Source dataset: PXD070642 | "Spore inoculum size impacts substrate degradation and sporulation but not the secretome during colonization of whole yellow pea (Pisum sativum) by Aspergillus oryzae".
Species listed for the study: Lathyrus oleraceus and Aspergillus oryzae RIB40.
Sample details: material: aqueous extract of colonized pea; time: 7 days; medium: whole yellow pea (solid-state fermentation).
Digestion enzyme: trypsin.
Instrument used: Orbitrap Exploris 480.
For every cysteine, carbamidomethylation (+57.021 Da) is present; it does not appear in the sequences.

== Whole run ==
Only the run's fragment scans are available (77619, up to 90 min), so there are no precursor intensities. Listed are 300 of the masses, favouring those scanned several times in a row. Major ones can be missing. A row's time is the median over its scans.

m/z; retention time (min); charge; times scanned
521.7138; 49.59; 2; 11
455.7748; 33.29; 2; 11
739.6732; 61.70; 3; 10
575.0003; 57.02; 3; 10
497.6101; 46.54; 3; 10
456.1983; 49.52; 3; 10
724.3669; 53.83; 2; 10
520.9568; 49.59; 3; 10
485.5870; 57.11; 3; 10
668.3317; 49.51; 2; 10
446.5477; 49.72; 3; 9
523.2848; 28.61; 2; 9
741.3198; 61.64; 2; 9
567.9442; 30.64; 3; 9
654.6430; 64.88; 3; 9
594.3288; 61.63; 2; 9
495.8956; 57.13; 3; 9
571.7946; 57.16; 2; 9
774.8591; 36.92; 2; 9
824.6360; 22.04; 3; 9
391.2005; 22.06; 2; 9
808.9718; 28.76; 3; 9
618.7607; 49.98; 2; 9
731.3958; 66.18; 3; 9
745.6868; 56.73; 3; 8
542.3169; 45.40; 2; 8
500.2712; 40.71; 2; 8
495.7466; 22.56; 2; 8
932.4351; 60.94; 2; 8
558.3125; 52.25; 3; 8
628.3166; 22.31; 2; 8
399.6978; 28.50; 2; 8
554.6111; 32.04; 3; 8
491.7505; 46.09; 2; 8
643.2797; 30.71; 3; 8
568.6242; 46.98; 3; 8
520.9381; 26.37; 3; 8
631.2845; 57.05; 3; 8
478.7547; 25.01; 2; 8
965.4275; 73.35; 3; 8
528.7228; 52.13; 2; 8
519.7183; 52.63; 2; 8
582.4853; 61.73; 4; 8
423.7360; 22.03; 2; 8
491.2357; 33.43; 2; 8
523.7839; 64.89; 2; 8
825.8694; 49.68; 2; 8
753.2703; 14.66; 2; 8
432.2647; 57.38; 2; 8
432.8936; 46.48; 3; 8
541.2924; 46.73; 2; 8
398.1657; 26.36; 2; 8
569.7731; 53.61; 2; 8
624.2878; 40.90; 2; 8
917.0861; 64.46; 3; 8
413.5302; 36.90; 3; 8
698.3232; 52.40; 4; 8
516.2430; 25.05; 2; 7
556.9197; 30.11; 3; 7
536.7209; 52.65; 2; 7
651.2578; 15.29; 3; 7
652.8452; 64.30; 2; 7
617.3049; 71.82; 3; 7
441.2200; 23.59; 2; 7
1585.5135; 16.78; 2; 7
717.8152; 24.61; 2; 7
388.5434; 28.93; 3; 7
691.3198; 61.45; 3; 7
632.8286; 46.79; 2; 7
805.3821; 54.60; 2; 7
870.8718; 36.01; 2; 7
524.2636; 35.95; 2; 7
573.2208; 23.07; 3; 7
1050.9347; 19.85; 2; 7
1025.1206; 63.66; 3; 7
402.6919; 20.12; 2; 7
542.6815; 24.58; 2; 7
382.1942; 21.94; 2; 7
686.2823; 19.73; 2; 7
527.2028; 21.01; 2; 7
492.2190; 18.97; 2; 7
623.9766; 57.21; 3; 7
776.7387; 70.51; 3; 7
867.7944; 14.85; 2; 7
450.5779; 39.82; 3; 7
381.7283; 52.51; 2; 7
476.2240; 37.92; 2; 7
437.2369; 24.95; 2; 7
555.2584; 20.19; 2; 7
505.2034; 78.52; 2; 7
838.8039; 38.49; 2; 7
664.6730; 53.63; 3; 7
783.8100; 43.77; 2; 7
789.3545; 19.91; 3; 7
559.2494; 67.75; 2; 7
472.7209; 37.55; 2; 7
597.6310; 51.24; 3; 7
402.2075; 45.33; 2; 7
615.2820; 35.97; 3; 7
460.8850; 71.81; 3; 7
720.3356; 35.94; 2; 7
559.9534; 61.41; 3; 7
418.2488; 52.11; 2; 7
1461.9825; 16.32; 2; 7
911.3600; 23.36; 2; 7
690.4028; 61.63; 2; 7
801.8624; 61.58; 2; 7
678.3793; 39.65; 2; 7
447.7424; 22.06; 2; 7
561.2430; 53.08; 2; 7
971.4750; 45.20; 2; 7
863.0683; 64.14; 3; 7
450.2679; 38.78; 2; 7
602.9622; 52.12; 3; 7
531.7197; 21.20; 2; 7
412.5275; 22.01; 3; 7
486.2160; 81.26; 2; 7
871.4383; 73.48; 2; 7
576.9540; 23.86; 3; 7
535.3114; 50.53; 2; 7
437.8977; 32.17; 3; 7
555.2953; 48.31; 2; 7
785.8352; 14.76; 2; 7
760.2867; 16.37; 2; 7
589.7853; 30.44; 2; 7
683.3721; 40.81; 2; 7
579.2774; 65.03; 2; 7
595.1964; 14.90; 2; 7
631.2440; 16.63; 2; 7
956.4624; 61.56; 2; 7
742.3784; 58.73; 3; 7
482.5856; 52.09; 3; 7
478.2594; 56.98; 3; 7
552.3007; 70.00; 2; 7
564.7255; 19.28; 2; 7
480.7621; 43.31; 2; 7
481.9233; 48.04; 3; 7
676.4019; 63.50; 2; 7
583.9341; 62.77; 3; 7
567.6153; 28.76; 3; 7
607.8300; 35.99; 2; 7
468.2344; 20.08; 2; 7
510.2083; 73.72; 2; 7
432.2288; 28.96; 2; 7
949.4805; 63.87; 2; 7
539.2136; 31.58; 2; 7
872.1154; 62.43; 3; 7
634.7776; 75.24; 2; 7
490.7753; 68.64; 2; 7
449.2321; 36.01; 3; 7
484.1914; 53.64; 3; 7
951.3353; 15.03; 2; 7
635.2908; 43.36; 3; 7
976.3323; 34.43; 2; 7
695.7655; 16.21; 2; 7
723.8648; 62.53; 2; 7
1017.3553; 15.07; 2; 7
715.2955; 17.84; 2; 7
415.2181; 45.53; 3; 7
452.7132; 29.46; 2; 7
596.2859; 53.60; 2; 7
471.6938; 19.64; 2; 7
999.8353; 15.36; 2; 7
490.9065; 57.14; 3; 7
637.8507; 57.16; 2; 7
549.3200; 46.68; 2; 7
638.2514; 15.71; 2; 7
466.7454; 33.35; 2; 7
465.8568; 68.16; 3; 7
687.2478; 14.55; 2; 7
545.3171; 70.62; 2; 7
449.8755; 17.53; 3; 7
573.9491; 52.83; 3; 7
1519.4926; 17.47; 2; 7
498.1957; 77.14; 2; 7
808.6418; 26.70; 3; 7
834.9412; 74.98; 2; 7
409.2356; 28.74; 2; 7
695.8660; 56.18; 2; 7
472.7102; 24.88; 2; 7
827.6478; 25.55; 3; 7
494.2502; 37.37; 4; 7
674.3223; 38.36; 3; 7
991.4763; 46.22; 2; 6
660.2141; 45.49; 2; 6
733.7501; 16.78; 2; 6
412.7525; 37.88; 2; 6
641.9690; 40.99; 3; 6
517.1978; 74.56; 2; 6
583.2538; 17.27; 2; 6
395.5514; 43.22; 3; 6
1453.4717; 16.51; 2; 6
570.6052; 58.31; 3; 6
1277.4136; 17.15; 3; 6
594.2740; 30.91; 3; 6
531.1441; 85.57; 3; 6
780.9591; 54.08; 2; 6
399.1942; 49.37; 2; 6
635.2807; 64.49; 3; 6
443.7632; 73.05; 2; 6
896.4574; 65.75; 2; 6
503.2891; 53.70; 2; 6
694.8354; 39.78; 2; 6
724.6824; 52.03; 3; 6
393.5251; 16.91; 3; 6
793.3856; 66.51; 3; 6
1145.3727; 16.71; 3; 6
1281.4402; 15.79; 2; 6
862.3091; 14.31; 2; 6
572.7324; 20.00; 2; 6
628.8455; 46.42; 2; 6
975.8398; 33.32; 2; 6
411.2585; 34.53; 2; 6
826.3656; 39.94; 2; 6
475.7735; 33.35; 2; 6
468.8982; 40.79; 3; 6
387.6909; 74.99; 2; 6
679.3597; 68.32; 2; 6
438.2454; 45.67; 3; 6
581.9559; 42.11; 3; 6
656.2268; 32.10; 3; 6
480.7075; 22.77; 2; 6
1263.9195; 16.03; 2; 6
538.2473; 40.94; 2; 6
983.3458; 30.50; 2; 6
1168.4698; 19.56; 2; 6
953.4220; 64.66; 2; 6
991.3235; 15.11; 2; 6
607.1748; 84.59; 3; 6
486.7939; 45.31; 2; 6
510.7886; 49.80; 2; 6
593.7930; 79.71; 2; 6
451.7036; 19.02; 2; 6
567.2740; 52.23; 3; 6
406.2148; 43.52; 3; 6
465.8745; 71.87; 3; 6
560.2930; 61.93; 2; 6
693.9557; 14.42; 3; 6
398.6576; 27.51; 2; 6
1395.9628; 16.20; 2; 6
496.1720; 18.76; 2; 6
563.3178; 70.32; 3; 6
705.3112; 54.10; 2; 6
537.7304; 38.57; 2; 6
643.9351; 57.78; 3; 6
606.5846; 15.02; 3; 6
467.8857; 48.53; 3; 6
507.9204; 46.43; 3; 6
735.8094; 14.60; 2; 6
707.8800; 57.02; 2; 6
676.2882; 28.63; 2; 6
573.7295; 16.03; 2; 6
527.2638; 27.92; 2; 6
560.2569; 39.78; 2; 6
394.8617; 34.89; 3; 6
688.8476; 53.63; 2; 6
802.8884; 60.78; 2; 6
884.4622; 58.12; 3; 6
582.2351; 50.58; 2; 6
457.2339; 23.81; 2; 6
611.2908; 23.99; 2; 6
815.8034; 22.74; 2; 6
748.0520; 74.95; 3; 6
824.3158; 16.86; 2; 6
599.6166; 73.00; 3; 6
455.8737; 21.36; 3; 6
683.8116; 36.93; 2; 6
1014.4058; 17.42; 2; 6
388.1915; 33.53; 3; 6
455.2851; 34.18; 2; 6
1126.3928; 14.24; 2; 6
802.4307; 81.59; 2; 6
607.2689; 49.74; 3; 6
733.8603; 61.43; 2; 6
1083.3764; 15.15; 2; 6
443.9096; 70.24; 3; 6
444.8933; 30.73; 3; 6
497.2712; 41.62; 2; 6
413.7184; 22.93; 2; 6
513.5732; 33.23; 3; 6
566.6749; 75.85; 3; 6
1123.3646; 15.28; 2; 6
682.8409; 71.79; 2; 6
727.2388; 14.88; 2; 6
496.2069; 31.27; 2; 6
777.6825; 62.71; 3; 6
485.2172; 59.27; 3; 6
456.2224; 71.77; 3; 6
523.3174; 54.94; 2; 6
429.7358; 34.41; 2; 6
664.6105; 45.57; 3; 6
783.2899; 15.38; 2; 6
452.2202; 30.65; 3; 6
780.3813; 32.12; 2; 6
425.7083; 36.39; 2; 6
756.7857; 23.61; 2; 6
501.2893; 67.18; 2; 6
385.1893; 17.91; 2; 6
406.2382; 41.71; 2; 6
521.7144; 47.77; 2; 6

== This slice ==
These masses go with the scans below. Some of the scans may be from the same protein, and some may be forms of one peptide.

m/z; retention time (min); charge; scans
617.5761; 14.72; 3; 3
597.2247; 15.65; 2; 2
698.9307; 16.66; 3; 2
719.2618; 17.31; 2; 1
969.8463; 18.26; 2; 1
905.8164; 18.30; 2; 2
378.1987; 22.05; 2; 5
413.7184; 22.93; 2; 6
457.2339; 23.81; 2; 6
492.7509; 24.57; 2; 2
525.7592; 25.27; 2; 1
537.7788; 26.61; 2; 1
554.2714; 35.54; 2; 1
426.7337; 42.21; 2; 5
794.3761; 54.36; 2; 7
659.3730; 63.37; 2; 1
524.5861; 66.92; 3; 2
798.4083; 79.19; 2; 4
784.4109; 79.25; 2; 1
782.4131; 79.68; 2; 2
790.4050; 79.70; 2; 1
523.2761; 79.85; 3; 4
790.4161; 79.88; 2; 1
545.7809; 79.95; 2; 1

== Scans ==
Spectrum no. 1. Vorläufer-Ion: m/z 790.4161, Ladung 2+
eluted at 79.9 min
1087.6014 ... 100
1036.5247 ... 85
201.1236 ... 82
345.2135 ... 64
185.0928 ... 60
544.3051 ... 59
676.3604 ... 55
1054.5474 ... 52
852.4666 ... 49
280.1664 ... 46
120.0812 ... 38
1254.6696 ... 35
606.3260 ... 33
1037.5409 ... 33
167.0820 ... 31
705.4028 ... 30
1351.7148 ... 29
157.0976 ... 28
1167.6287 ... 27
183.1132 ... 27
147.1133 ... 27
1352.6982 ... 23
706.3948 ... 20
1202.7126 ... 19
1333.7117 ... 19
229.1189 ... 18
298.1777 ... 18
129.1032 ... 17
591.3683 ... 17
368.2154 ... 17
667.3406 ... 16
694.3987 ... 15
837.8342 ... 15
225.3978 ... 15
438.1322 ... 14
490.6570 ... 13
Labelled peaks:
- y8-H2O, 1036.5247
- a2, 201.1236
- y3, 345.2135
- internal PS, 185.0928
- y11^2, 676.3604
- y8, 1054.5474
- y7, 852.4666
- immonium F, 120.0812
- y10, 1254.6696
- y5, 606.3260
- internal PS-H2O, 167.0820
- y6, 705.4028
- y11, 1351.7148
- internal PS-CO, 157.0976
- y9, 1167.6287
- y1, 147.1133
- y11-H2O, 1333.7117
- b2, 229.1189
- a3, 298.1777
- y1-H2O, 129.1032
- y11-H2O^2, 667.3406
Potential peptides:
1. EVPSIW[+15.9949]FVNFPTK [0.90]
From: DNA, SC005 (AO090005000386, Q2USK9)

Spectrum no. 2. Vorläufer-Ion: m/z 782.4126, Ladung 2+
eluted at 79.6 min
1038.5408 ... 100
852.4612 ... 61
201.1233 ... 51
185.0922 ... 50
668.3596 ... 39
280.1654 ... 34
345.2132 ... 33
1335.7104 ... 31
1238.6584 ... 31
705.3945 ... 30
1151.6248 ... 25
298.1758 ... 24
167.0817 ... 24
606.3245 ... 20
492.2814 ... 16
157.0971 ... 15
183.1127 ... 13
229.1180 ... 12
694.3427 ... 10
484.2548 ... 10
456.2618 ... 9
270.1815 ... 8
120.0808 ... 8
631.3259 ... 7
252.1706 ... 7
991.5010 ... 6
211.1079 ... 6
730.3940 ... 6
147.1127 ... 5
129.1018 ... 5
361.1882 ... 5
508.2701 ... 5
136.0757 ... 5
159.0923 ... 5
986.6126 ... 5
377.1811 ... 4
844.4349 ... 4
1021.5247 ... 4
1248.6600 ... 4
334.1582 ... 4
Relative to scan 1, the neutral mass is about 16.01 Da lighter. Shared peaks include that scan's b2, y1, y3, y5, y6 and y7. Moved by the same mass, divided by the ion's charge: that scan's y8 to 1038.5408, y9 to 1151.6248, y10 to 1238.6584, y11 to 1335.7104, y11^2 to 668.3596.
Labelled peaks:
- y8, 1038.5408
- y7, 852.4612
- a2, 201.1233
- internal PS, 185.0922
- y11^2, 668.3596
- y3, 345.2132
- y11, 1335.7104
- y10, 1238.6584
- y6, 705.3945
- y9, 1151.6248
- a3, 298.1758
- internal PS-H2O, 167.0817
- y5, 606.3245
- y4, 492.2814
- internal PS-CO, 157.0971
- b2, 229.1180
- internal PSIW, 484.2548
- immonium F, 120.0808
- internal PSIWF, 631.3259
- b2-H2O, 211.1079
- internal PSIWFV, 730.3940
- y1, 147.1127
- y1-H2O, 129.1018
- internal FVN, 361.1882
- immonium W, 159.0923
Potential peptides:
1. EVPSIWFVNFPTK [0.99]
From: DNA, SC005 (AO090005000386, Q2USK9)

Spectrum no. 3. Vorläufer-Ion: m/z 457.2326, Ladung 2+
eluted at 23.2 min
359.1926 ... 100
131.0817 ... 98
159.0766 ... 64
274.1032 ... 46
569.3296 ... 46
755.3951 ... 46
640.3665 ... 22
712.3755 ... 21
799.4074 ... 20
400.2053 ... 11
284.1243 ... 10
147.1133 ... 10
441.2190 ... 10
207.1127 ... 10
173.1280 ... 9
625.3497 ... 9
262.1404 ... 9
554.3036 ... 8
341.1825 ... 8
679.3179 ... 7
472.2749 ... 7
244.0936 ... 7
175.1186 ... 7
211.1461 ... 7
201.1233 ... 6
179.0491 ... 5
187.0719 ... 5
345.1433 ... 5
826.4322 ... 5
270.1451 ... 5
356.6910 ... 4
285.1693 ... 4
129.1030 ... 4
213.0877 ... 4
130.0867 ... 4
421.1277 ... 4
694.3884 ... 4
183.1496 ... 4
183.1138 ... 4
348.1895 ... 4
Labelled peaks:
- y3, 359.1926
- a2, 131.0817
- b2, 159.0766
- b3, 274.1032
- y5, 569.3296
- y7, 755.3951
- y6, 640.3665
- internal DAP, 284.1243
- y1, 147.1133
- y2, 262.1404
- y3-H2O, 341.1825
- y4, 472.2749
- internal PL, 211.1461
- internal AD, 187.0719
- b4, 345.1433
- y8, 826.4322
- y5^2, 285.1693
- y1-H2O, 129.1030
- internal PD, 213.0877
- y1-NH3, 130.0867
- internal PL-CO, 183.1496
Potential peptides:
1. SADAPLPDK [0.99]
From: DNA, SC005 (AO090005000386, Q2USK9)

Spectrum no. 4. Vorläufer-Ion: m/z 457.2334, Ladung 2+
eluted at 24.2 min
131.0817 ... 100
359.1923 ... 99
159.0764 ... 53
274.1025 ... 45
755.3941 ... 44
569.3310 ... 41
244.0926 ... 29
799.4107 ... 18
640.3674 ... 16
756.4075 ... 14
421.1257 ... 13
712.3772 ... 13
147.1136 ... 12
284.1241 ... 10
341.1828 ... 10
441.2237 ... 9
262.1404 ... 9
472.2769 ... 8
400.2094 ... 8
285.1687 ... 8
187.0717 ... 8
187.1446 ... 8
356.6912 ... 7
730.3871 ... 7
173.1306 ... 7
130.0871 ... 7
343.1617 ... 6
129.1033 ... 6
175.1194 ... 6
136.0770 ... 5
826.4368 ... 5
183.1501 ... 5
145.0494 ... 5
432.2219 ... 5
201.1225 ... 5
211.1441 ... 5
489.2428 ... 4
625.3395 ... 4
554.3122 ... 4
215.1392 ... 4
The same precursor as scan 3. Recurring here: that scan's y2, y3, y4, y5, y5^2, y6, y7 and y8.
Labelled peaks:
- a2, 131.0817
- y3, 359.1923
- b2, 159.0764
- b3, 274.1025
- y7, 755.3941
- y5, 569.3310
- y6, 640.3674
- y1, 147.1136
- internal DAP, 284.1241
- y3-H2O, 341.1828
- y2, 262.1404
- y4, 472.2769
- y5^2, 285.1687
- internal AD, 187.0717
- y1-NH3, 130.0871
- y1-H2O, 129.1033
- y8, 826.4368
- internal PL-CO, 183.1501
- internal PL, 211.1441
Potential peptides:
1. SADAPLPDK [0.99]
From: DNA, SC005 (AO090005000386, Q2USK9)

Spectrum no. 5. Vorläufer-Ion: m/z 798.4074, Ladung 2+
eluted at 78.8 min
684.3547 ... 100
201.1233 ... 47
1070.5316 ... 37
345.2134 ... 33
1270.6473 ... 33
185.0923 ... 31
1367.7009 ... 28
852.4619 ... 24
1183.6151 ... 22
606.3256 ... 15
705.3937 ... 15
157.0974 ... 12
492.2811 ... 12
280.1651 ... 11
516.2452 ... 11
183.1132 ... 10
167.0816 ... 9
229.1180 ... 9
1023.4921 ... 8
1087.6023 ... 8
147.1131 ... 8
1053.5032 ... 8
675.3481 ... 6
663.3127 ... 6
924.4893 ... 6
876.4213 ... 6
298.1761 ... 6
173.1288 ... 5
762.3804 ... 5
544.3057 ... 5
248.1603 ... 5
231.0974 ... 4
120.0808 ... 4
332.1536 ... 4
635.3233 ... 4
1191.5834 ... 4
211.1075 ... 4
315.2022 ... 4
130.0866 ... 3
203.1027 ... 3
Compared with scan 2, the neutral mass is about 31.99 Da heavier. The peaks in common include that scan's b2, y1, y3, y4, y5, y6 and y7. Moved by the same mass, divided by the ion's charge: that scan's y8 to 1070.5316, y9 to 1183.6151, y10 to 1270.6473, y11 to 1367.7009, y11^2 to 684.3547.
Labelled peaks:
- y11^2, 684.3547
- a2, 201.1233
- y8, 1070.5316
- y3, 345.2134
- y10, 1270.6473
- internal PS, 185.0923
- y11, 1367.7009
- y7, 852.4619
- y9, 1183.6151
- y5, 606.3256
- y6, 705.3937
- internal PS-CO, 157.0974
- y4, 492.2811
- internal PSIW[+31.9898], 516.2452
- internal PS-H2O, 167.0816
- b2, 229.1180
- y1, 147.1131
- y8-NH3, 1053.5032
- y11-H2O^2, 675.3481
- internal PSIW[+31.9898]F, 663.3127
- a3, 298.1761
- internal PSIW[+31.9898]FV, 762.3804
- y2, 248.1603
- immonium F, 120.0808
- b2-H2O, 211.1075
- y1-NH3, 130.0866
Potential peptides:
1. EVPSIW[+31.9898]FVNFPTK [0.90]
From: DNA, SC005 (AO090005000386, Q2USK9)

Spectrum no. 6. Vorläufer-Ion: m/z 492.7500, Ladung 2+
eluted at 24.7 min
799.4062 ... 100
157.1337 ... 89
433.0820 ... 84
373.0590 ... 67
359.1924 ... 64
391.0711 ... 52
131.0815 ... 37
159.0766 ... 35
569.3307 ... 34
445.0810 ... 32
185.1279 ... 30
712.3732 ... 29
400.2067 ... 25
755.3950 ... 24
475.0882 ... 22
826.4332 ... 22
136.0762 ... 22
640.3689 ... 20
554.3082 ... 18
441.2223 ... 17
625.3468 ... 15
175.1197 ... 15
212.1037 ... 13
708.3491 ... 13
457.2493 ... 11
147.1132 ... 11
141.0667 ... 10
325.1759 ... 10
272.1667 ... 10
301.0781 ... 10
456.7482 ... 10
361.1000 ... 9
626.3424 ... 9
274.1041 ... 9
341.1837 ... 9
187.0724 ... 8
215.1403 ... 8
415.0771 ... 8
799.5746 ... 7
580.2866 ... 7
Against scan 4, this peptide measures about 71.03 Da heavier. The peaks in common include that scan's y1, y3, y5, y6, y7 and y8.
Labelled peaks:
- y3, 359.1924
- a2, 131.0815
- b2, 159.0766
- y5, 569.3307
- y7, 755.3950
- y8, 826.4332
- y6, 640.3689
- b3-H2O, 212.1037
- y1, 147.1132
- b2-H2O, 141.0667
- internal SAD, 274.1041
- y3-H2O, 341.1837
Potential peptides:
1. ASADAPLPDK [0.99]
From: DNA, SC005 (AO090005000386, Q2USK9)

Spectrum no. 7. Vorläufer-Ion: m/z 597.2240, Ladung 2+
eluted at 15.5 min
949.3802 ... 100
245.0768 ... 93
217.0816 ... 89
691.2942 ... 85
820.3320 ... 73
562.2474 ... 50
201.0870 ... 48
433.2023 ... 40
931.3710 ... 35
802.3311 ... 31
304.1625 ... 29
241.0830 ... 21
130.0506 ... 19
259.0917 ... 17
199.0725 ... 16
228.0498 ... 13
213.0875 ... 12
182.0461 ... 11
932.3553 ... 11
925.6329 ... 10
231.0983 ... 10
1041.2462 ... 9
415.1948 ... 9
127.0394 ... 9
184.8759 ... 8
Labelled peaks:
- y7, 949.3802
- b2, 245.0768
- a2, 217.0816
- y5, 691.2942
- y6, 820.3320
- y4, 562.2474
- y3, 433.2023
- y7-H2O, 931.3710
- y6-H2O, 802.3311
- y2, 304.1625
- internal EE-H2O, 241.0830
- internal EE, 259.0917
- y7-NH3, 932.3553
- internal EE-CO, 231.0983
- y3-H2O, 415.1948
Potential peptides:
1. EDEEEEEER [0.99]
From: Legumin B (LEGB, P14594, Pisum sativum)

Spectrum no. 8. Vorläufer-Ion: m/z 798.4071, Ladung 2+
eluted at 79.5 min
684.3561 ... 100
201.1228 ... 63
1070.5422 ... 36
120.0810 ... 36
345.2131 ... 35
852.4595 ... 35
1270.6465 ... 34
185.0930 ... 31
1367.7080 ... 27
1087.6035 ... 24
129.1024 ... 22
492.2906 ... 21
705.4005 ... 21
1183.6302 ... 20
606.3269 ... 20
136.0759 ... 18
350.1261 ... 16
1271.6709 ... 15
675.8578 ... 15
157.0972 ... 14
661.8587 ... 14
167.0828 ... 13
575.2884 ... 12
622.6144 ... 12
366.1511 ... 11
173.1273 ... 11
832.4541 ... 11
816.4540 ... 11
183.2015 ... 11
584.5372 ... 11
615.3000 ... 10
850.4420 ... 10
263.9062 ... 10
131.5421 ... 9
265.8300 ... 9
The same precursor as scan 5. Shared peaks include scan 5's y5, y6, y7, y8, y9, y10, y11 and y11^2.
Labelled peaks:
- y11^2, 684.3561
- a2, 201.1228
- y8, 1070.5422
- immonium F, 120.0810
- y3, 345.2131
- y7, 852.4595
- y10, 1270.6465
- internal PS, 185.0930
- y11, 1367.7080
- y1-H2O, 129.1024
- y4, 492.2906
- y6, 705.4005
- y9, 1183.6302
- y5, 606.3269
- internal PS-CO, 157.0972
- internal PS-H2O, 167.0828
Potential peptides:
1. EVPSIW[+31.9898]FVNFPTK [0.90]
From: DNA, SC005 (AO090005000386, Q2USK9)

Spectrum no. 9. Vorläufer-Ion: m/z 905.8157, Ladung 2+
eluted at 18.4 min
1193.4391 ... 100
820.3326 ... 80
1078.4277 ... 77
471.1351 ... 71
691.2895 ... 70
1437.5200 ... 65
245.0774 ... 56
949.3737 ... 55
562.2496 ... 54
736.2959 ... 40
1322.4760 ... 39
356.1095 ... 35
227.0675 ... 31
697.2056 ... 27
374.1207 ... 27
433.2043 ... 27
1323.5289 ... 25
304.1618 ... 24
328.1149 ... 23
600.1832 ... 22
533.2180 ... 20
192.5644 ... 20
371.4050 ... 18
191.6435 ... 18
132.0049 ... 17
Labelled peaks:
- y9, 1193.4391
- y6, 820.3326
- y8, 1078.4277
- b4-H2O, 471.1351
- y5, 691.2895
- y11, 1437.5200
- b2, 245.0774
- y7, 949.3737
- y4, 562.2496
- y10, 1322.4760
- b3-H2O, 356.1095
- b2-H2O, 227.0675
- b3, 374.1207
- y3, 433.2043
- y2, 304.1618
- b5-H2O, 600.1832
Potential peptides:
1. EDEDEDEEEEEERE [0.99]
From: Legumin B (LEGB, P14594, Pisum sativum)

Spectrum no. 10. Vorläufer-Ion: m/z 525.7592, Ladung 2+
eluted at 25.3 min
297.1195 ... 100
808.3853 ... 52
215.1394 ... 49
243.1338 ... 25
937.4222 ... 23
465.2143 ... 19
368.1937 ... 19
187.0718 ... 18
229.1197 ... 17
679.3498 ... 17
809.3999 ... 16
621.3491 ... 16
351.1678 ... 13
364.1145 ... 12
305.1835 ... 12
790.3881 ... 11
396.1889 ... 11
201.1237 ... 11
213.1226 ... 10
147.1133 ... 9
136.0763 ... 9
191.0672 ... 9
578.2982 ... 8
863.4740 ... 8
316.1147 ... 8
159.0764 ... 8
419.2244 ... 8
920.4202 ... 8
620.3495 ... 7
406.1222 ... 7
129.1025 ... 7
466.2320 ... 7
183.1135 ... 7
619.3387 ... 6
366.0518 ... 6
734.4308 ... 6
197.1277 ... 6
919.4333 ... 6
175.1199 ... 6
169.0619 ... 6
Labelled peaks:
- y7, 808.3853
- a2, 215.1394
- b2, 243.1338
- y8, 937.4222
- y4, 465.2143
- y6, 679.3498
- y3, 305.1835
- y7-H2O, 790.3881
- y7-NH3^2, 396.1889
- y2-NH3, 201.1237
- y1, 147.1133
- y5, 578.2982
- internal SA, 159.0764
- y8-NH3, 920.4202
- y1-H2O, 129.1025
- y8-H2O, 919.4333
Potential peptides:
1. LEETICSAK [0.99]
From: Legumin B (LEGB, P14594, Pisum sativum) (or a close relative)

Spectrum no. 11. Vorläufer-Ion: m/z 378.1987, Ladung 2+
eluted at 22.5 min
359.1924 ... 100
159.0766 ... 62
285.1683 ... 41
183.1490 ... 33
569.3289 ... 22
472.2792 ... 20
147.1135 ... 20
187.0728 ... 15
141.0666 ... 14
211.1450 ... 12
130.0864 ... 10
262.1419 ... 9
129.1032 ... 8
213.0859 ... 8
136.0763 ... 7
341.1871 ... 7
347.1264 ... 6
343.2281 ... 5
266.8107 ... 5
Relative to scan 3, the neutral mass is about 158.07 Da lighter. Recurring here: that scan's y1, y2, y3, y4, y5 and y5^2. Moved by the same mass: scan 3's b4 to 187.0728 (b2 here).
Labelled peaks:
- y3, 359.1924
- a2, 159.0766
- y5^2, 285.1683
- internal PL-CO, 183.1490
- y5, 569.3289
- y4, 472.2792
- y1, 147.1135
- b2, 187.0728
- internal PL, 211.1450
- y1-NH3, 130.0864
- y2, 262.1419
- y1-H2O, 129.1032
- internal PD, 213.0859
- y3-H2O, 341.1871
Potential peptides:
1. DAPLPDK [0.99]
From: DNA, SC005 (AO090005000386, Q2USK9)

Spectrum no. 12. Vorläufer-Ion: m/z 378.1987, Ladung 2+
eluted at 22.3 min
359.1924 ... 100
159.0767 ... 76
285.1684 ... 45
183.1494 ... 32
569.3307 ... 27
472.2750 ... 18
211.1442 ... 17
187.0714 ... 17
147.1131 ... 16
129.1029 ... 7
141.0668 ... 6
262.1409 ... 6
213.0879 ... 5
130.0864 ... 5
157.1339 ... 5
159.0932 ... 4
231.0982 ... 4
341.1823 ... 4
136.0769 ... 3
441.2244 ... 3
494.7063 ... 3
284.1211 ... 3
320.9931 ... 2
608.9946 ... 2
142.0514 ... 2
The same precursor as scan 11 and at about the same time. Recurring here: scan 11's b2, y1, y2, y3, y4, y5 and y5^2.
Labelled peaks:
- y3, 359.1924
- a2, 159.0767
- y5^2, 285.1684
- internal PL-CO, 183.1494
- y5, 569.3307
- y4, 472.2750
- internal PL, 211.1442
- b2, 187.0714
- y1, 147.1131
- y1-H2O, 129.1029
- y2, 262.1409
- internal PD, 213.0879
- y1-NH3, 130.0864
- y3-H2O, 341.1823
- b3, 284.1211
Potential peptides:
1. DAPLPDK [0.99]
From: DNA, SC005 (AO090005000386, Q2USK9)

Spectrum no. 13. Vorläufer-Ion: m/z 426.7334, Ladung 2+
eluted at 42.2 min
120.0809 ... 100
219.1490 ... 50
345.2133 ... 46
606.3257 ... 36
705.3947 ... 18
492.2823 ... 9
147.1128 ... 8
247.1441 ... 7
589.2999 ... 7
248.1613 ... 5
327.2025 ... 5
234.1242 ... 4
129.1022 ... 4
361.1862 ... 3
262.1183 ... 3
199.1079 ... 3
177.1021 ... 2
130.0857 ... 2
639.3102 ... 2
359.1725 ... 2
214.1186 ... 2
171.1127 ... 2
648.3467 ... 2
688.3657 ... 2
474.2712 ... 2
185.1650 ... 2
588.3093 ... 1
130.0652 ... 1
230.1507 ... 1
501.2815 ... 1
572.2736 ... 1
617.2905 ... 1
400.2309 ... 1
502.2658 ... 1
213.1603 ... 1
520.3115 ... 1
Compared with scan 2, this peptide measures about 711.36 Da lighter. Shared peaks include that scan's y1, y3, y4, y5 and y6.
Labelled peaks:
- immonium F, 120.0809
- a2, 219.1490
- y3, 345.2133
- y5, 606.3257
- y6, 705.3947
- y4, 492.2823
- y1, 147.1128
- b2, 247.1441
- y5-NH3, 589.2999
- y2, 248.1613
- y3-H2O, 327.2025
- internal NF-CO, 234.1242
- y1-H2O, 129.1022
- b3, 361.1862
- internal NF, 262.1183
- internal PT, 199.1079
- y1-NH3, 130.0857
- internal NFP, 359.1725
- internal VN, 214.1186
- internal PT-CO, 171.1127
- y6-NH3, 688.3657
- y4-H2O, 474.2712
- y5-H2O, 588.3093
- y2-H2O, 230.1507
Potential peptides:
1. FVNFPTK [0.99]
From: DNA, SC005 (AO090005000386, Q2USK9)

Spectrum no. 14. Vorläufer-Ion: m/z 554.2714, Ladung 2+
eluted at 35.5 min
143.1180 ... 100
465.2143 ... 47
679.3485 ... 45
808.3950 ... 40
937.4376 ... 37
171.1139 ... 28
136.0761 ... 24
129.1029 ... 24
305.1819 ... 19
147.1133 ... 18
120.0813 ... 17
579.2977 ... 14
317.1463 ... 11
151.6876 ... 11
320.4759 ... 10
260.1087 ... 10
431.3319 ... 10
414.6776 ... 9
Compared with scan 10, the neutral mass is about 57.02 Da heavier. Recurring here: scan 10's y1, y3, y4, y6, y7 and y8.
Labelled peaks:
- a2, 143.1180
- y4, 465.2143
- y6, 679.3485
- y7, 808.3950
- y8, 937.4376
- b2, 171.1139
- y1-H2O, 129.1029
- y3, 305.1819
- y1, 147.1133
Potential peptides:
1. GLEETICSAK [0.99]
From: Legumin B (LEGB, P14594, Pisum sativum) (or a close relative)

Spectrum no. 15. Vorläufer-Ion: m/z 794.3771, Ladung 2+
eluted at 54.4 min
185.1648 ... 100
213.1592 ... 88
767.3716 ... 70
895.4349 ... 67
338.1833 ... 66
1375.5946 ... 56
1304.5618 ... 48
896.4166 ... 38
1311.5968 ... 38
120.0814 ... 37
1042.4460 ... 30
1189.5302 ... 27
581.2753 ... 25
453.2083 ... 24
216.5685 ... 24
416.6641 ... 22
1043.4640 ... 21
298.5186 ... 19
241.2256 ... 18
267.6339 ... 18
Labelled peaks:
- a2, 185.1648
- b2, 213.1592
- y6, 767.3716
- y7, 895.4349
- y2, 338.1833
- y11, 1375.5946
- y10, 1304.5618
- y11-CH4SO, 1311.5968
- immonium F, 120.0814
- y8, 1042.4460
- y9, 1189.5302
- y4, 581.2753
- y3, 453.2083
Potential peptides:
1. VLADFM[+15.9949]QSVQDYR [0.99]
From: DNA, SC005 (AO090005000386, Q2USK9)

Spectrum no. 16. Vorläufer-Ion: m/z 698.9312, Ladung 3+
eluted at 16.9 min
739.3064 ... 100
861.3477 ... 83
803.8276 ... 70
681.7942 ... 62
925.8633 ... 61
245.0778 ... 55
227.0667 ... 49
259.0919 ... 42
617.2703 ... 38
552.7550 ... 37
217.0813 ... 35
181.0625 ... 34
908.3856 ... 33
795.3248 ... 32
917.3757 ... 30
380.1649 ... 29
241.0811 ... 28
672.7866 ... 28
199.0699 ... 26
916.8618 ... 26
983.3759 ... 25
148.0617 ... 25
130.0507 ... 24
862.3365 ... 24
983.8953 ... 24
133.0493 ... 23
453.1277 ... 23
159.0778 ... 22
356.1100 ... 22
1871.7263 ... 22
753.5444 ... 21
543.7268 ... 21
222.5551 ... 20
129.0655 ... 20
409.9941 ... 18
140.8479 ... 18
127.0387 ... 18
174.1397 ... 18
Labelled peaks:
- y11^2, 739.3064
- y13^2, 861.3477
- y12^2, 803.8276
- y10^2, 681.7942
- y14^2, 925.8633
- b2, 245.0778
- b2-H2O, 227.0667
- internal EE, 259.0919
- y9^2, 617.2703
- y8^2, 552.7550
- a2, 217.0813
- internal EE-H2O, 241.0811
- y10-H2O^2, 672.7866
- y14-H2O^2, 916.8618
- y15^2, 983.3759
- b3-H2O, 356.1100
Potential peptides:
1. EDEDEDEEEEEEREQR [0.99]
From: Legumin B (LEGB, P14594, Pisum sativum)

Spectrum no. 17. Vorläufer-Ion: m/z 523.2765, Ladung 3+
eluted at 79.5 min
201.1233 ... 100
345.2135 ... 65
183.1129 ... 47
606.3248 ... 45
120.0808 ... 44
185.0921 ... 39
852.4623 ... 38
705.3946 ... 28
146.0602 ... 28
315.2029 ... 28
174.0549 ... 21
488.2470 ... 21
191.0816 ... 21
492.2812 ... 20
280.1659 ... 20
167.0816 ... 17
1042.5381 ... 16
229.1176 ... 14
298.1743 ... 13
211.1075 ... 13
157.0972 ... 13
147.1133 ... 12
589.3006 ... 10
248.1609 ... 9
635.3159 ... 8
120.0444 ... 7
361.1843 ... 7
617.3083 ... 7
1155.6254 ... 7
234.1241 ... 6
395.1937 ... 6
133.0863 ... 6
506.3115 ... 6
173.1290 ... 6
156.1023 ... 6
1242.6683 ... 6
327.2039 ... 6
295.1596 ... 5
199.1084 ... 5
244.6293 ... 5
Compared with scan 2, the neutral mass is about 4.00 Da heavier. The peaks in common include scan 2's b2, y1, y3, y4, y5, y6 and y7. Shifted by that mass: scan 2's y8 to 1042.5381, y9 to 1155.6254.
Labelled peaks:
- a2, 201.1233
- y3, 345.2135
- y5, 606.3248
- immonium F, 120.0808
- internal PS, 185.0921
- y7, 852.4623
- y6, 705.3946
- y4, 492.2812
- internal PS-H2O, 167.0816
- y8, 1042.5381
- b2, 229.1176
- a3, 298.1743
- b2-H2O, 211.1075
- internal PS-CO, 157.0972
- y1, 147.1133
- y5-NH3, 589.3006
- y2, 248.1609
- internal PSIW[+3.9949]F, 635.3159
- y9, 1155.6254
- b4-H2O, 395.1937
- y3-H2O, 327.2039
- internal PT, 199.1084
Potential peptides:
1. EVPSIW[+3.9949]FVNFPTK [0.90]
From: DNA, SC005 (AO090005000386, Q2USK9)

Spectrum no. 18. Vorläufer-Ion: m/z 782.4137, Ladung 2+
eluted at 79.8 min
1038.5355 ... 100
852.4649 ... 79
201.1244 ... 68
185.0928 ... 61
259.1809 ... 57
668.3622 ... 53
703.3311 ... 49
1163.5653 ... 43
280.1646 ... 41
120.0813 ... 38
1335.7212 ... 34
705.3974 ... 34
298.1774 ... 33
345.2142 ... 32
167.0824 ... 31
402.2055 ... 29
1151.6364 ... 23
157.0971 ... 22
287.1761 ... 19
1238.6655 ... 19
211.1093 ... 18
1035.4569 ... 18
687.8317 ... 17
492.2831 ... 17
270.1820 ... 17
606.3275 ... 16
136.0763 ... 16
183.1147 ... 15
Same precursor as scan 2 and at about the same time. Shared peaks include that scan's y5, y6, y7, y8, y9, y10, y11 and y11^2.
Labelled peaks:
- y8, 1038.5355
- y7, 852.4649
- a2, 201.1244
- internal PS, 185.0928
- y11^2, 668.3622
- immonium F, 120.0813
- y11, 1335.7212
- y6, 705.3974
- a3, 298.1774
- y3, 345.2142
- internal PS-H2O, 167.0824
- y9, 1151.6364
- internal PS-CO, 157.0971
- y10, 1238.6655
- b2-H2O, 211.1093
- y4, 492.2831
- y5, 606.3275
Potential peptides:
1. EVPSIWFVNFPTK [0.99]
From: DNA, SC005 (AO090005000386, Q2USK9)

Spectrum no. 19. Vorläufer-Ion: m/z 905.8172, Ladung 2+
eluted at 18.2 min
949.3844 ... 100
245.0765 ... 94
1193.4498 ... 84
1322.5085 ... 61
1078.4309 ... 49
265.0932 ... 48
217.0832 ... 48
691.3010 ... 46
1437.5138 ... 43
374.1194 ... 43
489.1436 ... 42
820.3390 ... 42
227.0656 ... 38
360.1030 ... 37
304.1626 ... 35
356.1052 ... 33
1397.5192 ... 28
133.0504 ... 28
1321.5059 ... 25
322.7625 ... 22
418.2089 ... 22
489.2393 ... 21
The same precursor as scan 9 and at about the same time. The peaks in common include that scan's b3, y2, y5, y6, y7, y8, y9 and y11.
Labelled peaks:
- y7, 949.3844
- b2, 245.0765
- y9, 1193.4498
- y10, 1322.5085
- y8, 1078.4309
- a2, 217.0832
- y5, 691.3010
- y11, 1437.5138
- b3, 374.1194
- b4, 489.1436
- y6, 820.3390
- b2-H2O, 227.0656
- internal DED, 360.1030
- y2, 304.1626
- b3-H2O, 356.1052
Potential peptides:
1. EDEDEDEEEEEERE [0.99]
From: Legumin B (LEGB, P14594, Pisum sativum)

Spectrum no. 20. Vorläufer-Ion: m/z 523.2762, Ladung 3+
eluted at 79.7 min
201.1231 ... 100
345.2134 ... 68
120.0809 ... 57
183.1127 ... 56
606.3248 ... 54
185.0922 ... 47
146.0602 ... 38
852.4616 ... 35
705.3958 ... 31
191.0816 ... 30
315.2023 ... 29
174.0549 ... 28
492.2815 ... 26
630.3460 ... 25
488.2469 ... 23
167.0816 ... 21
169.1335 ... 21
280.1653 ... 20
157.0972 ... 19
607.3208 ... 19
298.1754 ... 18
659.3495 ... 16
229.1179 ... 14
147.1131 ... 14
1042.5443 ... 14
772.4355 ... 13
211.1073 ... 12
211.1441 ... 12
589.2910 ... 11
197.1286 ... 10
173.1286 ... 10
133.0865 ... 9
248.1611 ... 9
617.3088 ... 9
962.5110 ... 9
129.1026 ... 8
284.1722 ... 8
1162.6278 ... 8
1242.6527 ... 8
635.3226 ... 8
The same precursor as scan 17 and at about the same time. Shared peaks include scan 17's y1, y2, y3, y4, y5, y6, y7 and y8.
Labelled peaks:
- a2, 201.1231
- y3, 345.2134
- immonium F, 120.0809
- y5, 606.3248
- internal PS, 185.0922
- y7, 852.4616
- y6, 705.3958
- y4, 492.2815
- internal PSIW[+3.9949], 488.2469
- internal PS-H2O, 167.0816
- internal VP-CO, 169.1335
- internal PS-CO, 157.0972
- a3, 298.1754
- b2, 229.1179
- y1, 147.1131
- y8, 1042.5443
- b2-H2O, 211.1073
- internal VP, 197.1286
- y2, 248.1611
- y1-H2O, 129.1026
- y10, 1242.6527
- internal PSIW[+3.9949]F, 635.3226
Potential peptides:
1. EVPSIW[+3.9949]FVNFPTK [0.90]
From: DNA, SC005 (AO090005000386, Q2USK9)

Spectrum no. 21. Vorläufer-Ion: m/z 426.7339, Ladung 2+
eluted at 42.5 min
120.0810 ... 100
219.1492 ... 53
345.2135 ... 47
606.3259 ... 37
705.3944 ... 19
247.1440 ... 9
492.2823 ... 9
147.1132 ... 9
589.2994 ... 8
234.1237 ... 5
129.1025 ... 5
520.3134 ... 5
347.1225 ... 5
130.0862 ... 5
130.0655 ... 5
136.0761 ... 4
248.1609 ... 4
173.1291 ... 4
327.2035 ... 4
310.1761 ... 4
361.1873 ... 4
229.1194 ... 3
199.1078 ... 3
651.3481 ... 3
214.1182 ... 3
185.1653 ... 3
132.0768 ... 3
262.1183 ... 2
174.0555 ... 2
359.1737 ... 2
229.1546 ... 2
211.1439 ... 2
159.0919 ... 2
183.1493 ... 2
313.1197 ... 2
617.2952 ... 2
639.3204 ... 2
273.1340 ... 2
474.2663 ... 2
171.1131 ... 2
The same precursor as scan 13 and at about the same time. Recurring here: scan 13's b2, b3, y1, y2, y3, y4, y5 and y6.
Labelled peaks:
- immonium F, 120.0810
- a2, 219.1492
- y3, 345.2135
- y5, 606.3259
- y6, 705.3944
- b2, 247.1440
- y4, 492.2823
- y1, 147.1132
- y5-NH3, 589.2994
- internal NF-CO, 234.1237
- y1-H2O, 129.1025
- y1-NH3, 130.0862
- y2, 248.1609
- y3-H2O, 327.2035
- b3, 361.1873
- internal PT, 199.1078
- internal VN, 214.1182
- internal NF, 262.1183
- internal NFP, 359.1737
- internal PT-CO, 171.1131
Potential peptides:
1. FVNFPTK [0.99]
From: DNA, SC005 (AO090005000386, Q2USK9)

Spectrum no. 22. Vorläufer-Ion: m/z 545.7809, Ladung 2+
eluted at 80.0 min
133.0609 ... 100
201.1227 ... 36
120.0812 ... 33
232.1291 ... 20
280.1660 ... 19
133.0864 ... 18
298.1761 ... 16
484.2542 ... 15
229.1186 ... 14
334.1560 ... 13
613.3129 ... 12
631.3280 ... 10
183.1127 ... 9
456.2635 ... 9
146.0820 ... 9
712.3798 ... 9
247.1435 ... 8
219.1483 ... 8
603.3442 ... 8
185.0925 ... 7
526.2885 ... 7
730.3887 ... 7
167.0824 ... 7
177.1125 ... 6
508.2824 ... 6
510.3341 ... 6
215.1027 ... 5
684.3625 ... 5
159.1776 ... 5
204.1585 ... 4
Compared with scan 2, the neutral mass is about 473.26 Da lighter. Shared peaks include scan 2's b2. Moved by the same mass: that scan's y5 to 133.0609 (y1 here), y6 to 232.1291 (y2 here).
Labelled peaks:
- y1, 133.0609
- a2, 201.1227
- immonium F, 120.0812
- y2, 232.1291
- a3, 298.1761
- internal PSIW, 484.2542
- b2, 229.1186
- internal WF, 334.1560
- internal PSIWF, 631.3280
- internal FV, 247.1435
- internal FV-CO, 219.1483
- internal PS, 185.0925
- b5, 526.2885
- internal PSIWFV, 730.3887
- internal PS-H2O, 167.0824
- b5-H2O, 508.2824
- y2-NH3, 215.1027
Potential peptides:
1. EVPSIWFVN [0.99]
From: DNA, SC005 (AO090005000386, Q2USK9)

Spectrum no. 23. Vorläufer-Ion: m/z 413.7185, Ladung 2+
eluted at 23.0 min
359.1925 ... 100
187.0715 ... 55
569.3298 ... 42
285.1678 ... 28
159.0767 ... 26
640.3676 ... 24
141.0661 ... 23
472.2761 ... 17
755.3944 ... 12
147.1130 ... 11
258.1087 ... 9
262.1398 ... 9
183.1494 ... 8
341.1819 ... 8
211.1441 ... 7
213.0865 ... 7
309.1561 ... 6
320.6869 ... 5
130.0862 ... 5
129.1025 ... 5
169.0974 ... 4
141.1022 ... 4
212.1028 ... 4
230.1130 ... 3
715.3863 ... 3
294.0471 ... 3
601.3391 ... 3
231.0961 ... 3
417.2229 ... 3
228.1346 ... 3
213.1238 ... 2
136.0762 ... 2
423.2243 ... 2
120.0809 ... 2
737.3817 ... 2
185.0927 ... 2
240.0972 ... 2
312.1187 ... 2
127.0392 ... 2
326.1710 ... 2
Against scan 11, this peptide measures about 71.04 Da heavier. Recurring here: scan 11's y1, y2, y3, y4, y5 and y5^2. Moved by the same mass: scan 11's b2 to 258.1087 (b3 here).
Labelled peaks:
- y3, 359.1925
- b2, 187.0715
- y5, 569.3298
- y5^2, 285.1678
- a2, 159.0767
- y6, 640.3676
- y4, 472.2761
- y7, 755.3944
- y1, 147.1130
- b3, 258.1087
- y2, 262.1398
- internal PL-CO, 183.1494
- y3-H2O, 341.1819
- internal PL, 211.1441
- internal PD, 213.0865
- y6^2, 320.6869
- y1-NH3, 130.0862
- y1-H2O, 129.1025
- internal AP, 169.0974
- internal AP-CO, 141.1022
- a3, 230.1130
- internal PLPD, 423.2243
- y7-H2O, 737.3817
- internal PD-CO, 185.0927
- b3-H2O, 240.0972
- internal LPD, 326.1710
Potential peptides:
1. ADAPLPDK [0.99]
From: DNA, SC005 (AO090005000386, Q2USK9)

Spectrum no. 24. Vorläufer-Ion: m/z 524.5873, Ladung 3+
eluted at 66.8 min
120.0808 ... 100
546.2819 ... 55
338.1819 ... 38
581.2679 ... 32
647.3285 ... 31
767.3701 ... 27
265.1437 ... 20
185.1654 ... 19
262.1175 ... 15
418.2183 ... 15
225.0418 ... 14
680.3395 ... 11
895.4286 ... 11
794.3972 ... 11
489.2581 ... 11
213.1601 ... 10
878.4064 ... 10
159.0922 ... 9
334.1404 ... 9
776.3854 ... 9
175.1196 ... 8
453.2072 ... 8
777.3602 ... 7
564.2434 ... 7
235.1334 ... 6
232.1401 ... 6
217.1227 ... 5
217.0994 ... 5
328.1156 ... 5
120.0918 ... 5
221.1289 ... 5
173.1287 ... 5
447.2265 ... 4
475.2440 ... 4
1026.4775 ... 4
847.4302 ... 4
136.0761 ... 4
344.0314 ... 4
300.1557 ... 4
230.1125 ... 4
Compared with scan 15, this peptide measures about 16.00 Da lighter. Recurring here: scan 15's b2, y2, y3, y4, y6 and y7.
Labelled peaks:
- immonium F, 120.0808
- y2, 338.1819
- y4, 581.2679
- y6, 767.3701
- a2, 185.1654
- y5, 680.3395
- y7, 895.4286
- b2, 213.1601
- y7-NH3, 878.4064
- internal ADF, 334.1404
- y1, 175.1196
- y3, 453.2072
- y4-NH3, 564.2434
- internal LADF, 447.2265
- y8, 1026.4775
- immonium Y, 136.0761
- internal LAD, 300.1557
Potential peptides:
1. VLADFMQSVQDYR [0.99]
From: DNA, SC005 (AO090005000386, Q2USK9)

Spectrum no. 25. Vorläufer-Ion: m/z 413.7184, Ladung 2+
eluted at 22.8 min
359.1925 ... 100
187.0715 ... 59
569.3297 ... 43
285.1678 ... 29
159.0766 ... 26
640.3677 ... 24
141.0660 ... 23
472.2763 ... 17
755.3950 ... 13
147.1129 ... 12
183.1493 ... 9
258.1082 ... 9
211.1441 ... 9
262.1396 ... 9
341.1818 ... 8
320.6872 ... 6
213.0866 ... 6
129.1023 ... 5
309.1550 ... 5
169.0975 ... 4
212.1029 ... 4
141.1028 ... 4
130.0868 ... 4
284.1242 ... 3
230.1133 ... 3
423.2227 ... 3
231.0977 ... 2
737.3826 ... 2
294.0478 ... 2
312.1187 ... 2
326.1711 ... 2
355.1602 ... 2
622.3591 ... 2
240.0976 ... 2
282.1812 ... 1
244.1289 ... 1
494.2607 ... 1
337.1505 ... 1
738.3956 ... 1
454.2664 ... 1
Same precursor as scan 23 and at about the same time. Recurring here: that scan's y2, y3, y4, y5, y5^2, y6, y6^2 and y7.
Labelled peaks:
- y3, 359.1925
- b2, 187.0715
- y5, 569.3297
- y5^2, 285.1678
- a2, 159.0766
- y6, 640.3677
- y4, 472.2763
- y7, 755.3950
- y1, 147.1129
- internal PL-CO, 183.1493
- b3, 258.1082
- internal PL, 211.1441
- y2, 262.1396
- y3-H2O, 341.1818
- y6^2, 320.6872
- internal PD, 213.0866
- y1-H2O, 129.1023
- internal AP, 169.0975
- internal AP-CO, 141.1028
- y1-NH3, 130.0868
- internal DAP, 284.1242
- a3, 230.1133
- internal PLPD, 423.2227
- y7-H2O, 737.3826
- internal LPD, 326.1711
- b4, 355.1602
- y6-H2O, 622.3591
- b3-H2O, 240.0976
- internal APL, 282.1812
- y2-H2O, 244.1289
- b4-H2O, 337.1505
- y4-H2O, 454.2664
Potential peptides:
1. ADAPLPDK [0.99]
From: DNA, SC005 (AO090005000386, Q2USK9)

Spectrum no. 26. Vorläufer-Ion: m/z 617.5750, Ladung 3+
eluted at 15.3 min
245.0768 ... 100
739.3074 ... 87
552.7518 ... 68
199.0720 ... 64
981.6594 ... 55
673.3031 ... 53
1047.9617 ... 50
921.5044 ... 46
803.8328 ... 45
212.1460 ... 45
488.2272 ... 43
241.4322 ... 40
Relative to scan 16, this peptide measures about 244.07 Da lighter. Shared peaks include scan 16's b2, y8^2, y11^2 and y12^2.
Labelled peaks:
- b2, 245.0768
- y11^2, 739.3074
- y8^2, 552.7518
- y12^2, 803.8328
- y7^2, 488.2272
Potential peptides:
1. EDEDEEEEEEREQR [0.90]
From: Legumin B (LEGB, P14594, Pisum sativum)

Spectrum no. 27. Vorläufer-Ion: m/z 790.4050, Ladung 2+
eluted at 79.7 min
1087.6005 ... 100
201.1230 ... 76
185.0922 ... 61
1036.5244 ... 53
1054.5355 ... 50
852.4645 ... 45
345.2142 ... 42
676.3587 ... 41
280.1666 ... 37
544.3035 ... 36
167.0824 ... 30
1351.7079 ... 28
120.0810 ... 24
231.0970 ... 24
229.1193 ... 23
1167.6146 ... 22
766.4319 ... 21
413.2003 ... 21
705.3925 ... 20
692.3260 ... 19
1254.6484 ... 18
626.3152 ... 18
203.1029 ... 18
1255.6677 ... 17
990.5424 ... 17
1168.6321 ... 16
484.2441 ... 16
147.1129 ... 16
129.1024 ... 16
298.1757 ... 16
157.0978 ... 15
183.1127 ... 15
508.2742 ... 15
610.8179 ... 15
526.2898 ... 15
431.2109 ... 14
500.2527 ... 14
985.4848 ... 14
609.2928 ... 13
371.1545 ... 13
Same precursor as scan 1 and at about the same time. The peaks in common include that scan's y3, y6, y7, y8, y9, y10, y11 and y11^2.
Labelled peaks:
- a2, 201.1230
- internal PS, 185.0922
- y8-H2O, 1036.5244
- y8, 1054.5355
- y7, 852.4645
- y3, 345.2142
- y11^2, 676.3587
- internal PS-H2O, 167.0824
- y11, 1351.7079
- immonium F, 120.0810
- b2, 229.1193
- y9, 1167.6146
- b4, 413.2003
- y6, 705.3925
- y10, 1254.6484
- y1, 147.1129
- y1-H2O, 129.1024
- a3, 298.1757
- internal PS-CO, 157.0978
- b5-H2O, 508.2742
- b5, 526.2898
- internal PSIW[+15.9949], 500.2527
Potential peptides:
1. EVPSIW[+15.9949]FVNFPTK [0.90]
From: DNA, SC005 (AO090005000386, Q2USK9)

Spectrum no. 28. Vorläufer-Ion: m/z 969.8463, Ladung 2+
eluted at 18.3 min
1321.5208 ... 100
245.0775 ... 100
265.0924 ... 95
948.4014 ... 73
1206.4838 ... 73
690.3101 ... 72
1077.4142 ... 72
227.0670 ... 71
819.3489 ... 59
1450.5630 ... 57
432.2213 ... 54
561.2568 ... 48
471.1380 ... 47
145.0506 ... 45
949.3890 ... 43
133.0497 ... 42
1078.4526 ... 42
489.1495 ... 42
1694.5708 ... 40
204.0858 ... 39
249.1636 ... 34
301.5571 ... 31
Relative to scan 19, the neutral mass is about 128.06 Da heavier. Recurring here: scan 19's b2 and b4. Moved by the same mass: scan 19's y2 to 432.2213 (y3 here), y5 to 819.3489 (y6 here), y6 to 948.4014 (y7 here), y8 to 1206.4838 (y9 here), y9 to 1321.5208 (y10 here).
Labelled peaks:
- y10, 1321.5208
- b2, 245.0775
- y7, 948.4014
- y9, 1206.4838
- y5, 690.3101
- y8, 1077.4142
- b2-H2O, 227.0670
- y6, 819.3489
- y11, 1450.5630
- y3, 432.2213
- y4, 561.2568
- b4-H2O, 471.1380
- b4, 489.1495
Potential peptides:
1. EDEDEDEEEEEEREQ [0.99]
From: Legumin B (LEGB, P14594, Pisum sativum)

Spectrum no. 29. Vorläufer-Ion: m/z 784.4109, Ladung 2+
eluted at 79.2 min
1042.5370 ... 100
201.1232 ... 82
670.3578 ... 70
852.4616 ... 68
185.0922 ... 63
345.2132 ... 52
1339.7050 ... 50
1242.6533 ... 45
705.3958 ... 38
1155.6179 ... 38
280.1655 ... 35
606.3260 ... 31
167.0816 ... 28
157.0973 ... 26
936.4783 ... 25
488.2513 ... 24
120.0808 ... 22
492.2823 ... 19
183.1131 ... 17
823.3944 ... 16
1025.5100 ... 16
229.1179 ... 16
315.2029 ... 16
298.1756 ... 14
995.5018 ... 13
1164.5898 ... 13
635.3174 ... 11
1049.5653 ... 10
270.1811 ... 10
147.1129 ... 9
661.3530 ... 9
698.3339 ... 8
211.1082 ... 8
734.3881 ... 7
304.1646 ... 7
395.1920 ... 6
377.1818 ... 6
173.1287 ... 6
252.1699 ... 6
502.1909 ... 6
The same neutral mass as scan 17, in a different charge state and at about the same time. Recurring here: that scan's y1, y3, y4, y5, y6, y7, y8 and y9.
Labelled peaks:
- y8, 1042.5370
- a2, 201.1232
- y11^2, 670.3578
- y7, 852.4616
- internal PS, 185.0922
- y3, 345.2132
- y11, 1339.7050
- y10, 1242.6533
- y6, 705.3958
- y9, 1155.6179
- y5, 606.3260
- internal PS-H2O, 167.0816
- internal PS-CO, 157.0973
- internal PSIW[+3.9949], 488.2513
- immonium F, 120.0808
- y4, 492.2823
- y8-NH3, 1025.5100
- b2, 229.1179
- a3, 298.1756
- internal PSIW[+3.9949]F, 635.3174
- y1, 147.1129
- y11-H2O^2, 661.3530
- b2-H2O, 211.1082
- internal PSIW[+3.9949]FV, 734.3881
- internal IW[+3.9949], 304.1646
- b4-H2O, 395.1920
Potential peptides:
1. EVPSIW[+3.9949]FVNFPTK [0.90]
From: DNA, SC005 (AO090005000386, Q2USK9)

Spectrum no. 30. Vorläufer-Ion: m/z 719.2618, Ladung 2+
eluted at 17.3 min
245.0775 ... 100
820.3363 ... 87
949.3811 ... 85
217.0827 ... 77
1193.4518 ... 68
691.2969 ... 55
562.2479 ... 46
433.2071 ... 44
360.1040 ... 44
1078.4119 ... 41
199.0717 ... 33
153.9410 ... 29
Against scan 7, this peptide measures about 244.08 Da heavier. Shared peaks include scan 7's b2, y3, y4, y5, y6 and y7.
Labelled peaks:
- b2, 245.0775
- y6, 820.3363
- y7, 949.3811
- a2, 217.0827
- y9, 1193.4518
- y5, 691.2969
- y4, 562.2479
- y3, 433.2071
- internal DED, 360.1040
Potential peptides:
1. EDEDEEEEEER [0.98]
From: Legumin B (LEGB, P14594, Pisum sativum)

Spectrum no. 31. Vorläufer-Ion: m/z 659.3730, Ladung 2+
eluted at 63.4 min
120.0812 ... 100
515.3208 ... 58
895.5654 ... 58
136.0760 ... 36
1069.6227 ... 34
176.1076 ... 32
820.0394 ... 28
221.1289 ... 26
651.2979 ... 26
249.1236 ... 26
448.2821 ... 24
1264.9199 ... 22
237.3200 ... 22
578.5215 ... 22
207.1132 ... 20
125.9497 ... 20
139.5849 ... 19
Labelled peaks:
- immonium F, 120.0812
- y5, 515.3208
- y9, 895.5654
- y11, 1069.6227
- a2, 221.1289
- b2, 249.1236
- y9^2, 448.2821
Potential peptides:
1. FTSSPLGIPALSK [0.80]
2. another sequence or form [0.20]
From: DNA, SC005 (AO090005001222, Q2UQJ4), if the peptide is right

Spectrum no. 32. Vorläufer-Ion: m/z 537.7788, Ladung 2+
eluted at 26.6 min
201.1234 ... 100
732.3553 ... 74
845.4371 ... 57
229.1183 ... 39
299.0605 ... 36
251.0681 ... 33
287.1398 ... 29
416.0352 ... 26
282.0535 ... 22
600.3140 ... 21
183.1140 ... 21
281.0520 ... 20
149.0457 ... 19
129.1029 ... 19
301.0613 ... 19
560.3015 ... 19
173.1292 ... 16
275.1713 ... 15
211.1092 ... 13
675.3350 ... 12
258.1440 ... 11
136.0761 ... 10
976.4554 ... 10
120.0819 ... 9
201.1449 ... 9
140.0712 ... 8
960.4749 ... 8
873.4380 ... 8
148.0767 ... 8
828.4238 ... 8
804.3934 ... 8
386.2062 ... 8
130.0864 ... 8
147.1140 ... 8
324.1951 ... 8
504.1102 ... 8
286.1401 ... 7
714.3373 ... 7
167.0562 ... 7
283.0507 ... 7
Labelled peaks: nothing assigned
Potential peptides: unidentified

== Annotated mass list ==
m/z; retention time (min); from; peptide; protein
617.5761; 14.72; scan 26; EDEDEEEEEEREQR; LEGB
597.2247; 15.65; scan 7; EDEEEEEER; LEGB
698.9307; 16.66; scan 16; EDEDEDEEEEEEREQR; LEGB
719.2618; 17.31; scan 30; EDEDEEEEEER; LEGB
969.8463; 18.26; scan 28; EDEDEDEEEEEEREQ; LEGB
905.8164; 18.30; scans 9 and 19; EDEDEDEEEEEERE; LEGB
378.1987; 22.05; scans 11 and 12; DAPLPDK; DNA, SC005 (Q2USK9)
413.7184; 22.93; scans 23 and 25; ADAPLPDK; DNA, SC005 (Q2USK9)
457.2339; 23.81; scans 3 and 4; SADAPLPDK; DNA, SC005 (Q2USK9)
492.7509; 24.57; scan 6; ASADAPLPDK; DNA, SC005 (Q2USK9)
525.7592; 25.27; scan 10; LEETICSAK; LEGB (or a close relative)
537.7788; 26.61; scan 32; no label; -
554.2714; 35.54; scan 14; GLEETICSAK; LEGB (or a close relative)
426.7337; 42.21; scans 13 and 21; FVNFPTK; DNA, SC005 (Q2USK9)
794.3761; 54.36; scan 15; VLADFM[+15.9949]QSVQDYR; DNA, SC005 (Q2USK9)
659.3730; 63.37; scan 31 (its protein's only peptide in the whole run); FTSSPLGIPALSK (uncertain); DNA, SC005 (Q2UQJ4), if the peptide is right (rests on one peptide)
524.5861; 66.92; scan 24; VLADFMQSVQDYR; DNA, SC005 (Q2USK9)
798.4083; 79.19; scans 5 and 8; EVPSIW[+31.9898]FVNFPTK; DNA, SC005 (Q2USK9)
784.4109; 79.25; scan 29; EVPSIW[+3.9949]FVNFPTK; DNA, SC005 (Q2USK9)
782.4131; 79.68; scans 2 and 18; EVPSIWFVNFPTK; DNA, SC005 (Q2USK9)
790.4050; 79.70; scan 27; EVPSIW[+15.9949]FVNFPTK; DNA, SC005 (Q2USK9)
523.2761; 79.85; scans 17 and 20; EVPSIW[+3.9949]FVNFPTK; DNA, SC005 (Q2USK9)
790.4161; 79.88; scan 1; EVPSIW[+15.9949]FVNFPTK; DNA, SC005 (Q2USK9)
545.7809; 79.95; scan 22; EVPSIWFVN; DNA, SC005 (Q2USK9)

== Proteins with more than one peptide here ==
- Scans 1, 2, 3, 4, 5, 6, 8, 11, 12, 13, 15, 17, 18, 20, 21, 22, 23, 24, 25, 27 and 29: 8 peptides of DNA, SC005 (AO090005000386, Q2USK9). These scans cover residues 31-40, 52-64 and 72-84 of its 284 residues.
- Scans 7, 9, 10, 14, 16, 19, 26, 28 and 30: 8 peptides of Legumin B (LEGB, P14594, Pisum sativum). These scans cover residues 81-96 and 162-171 of its 338 residues. 2 of the peptides could also come from a close relative.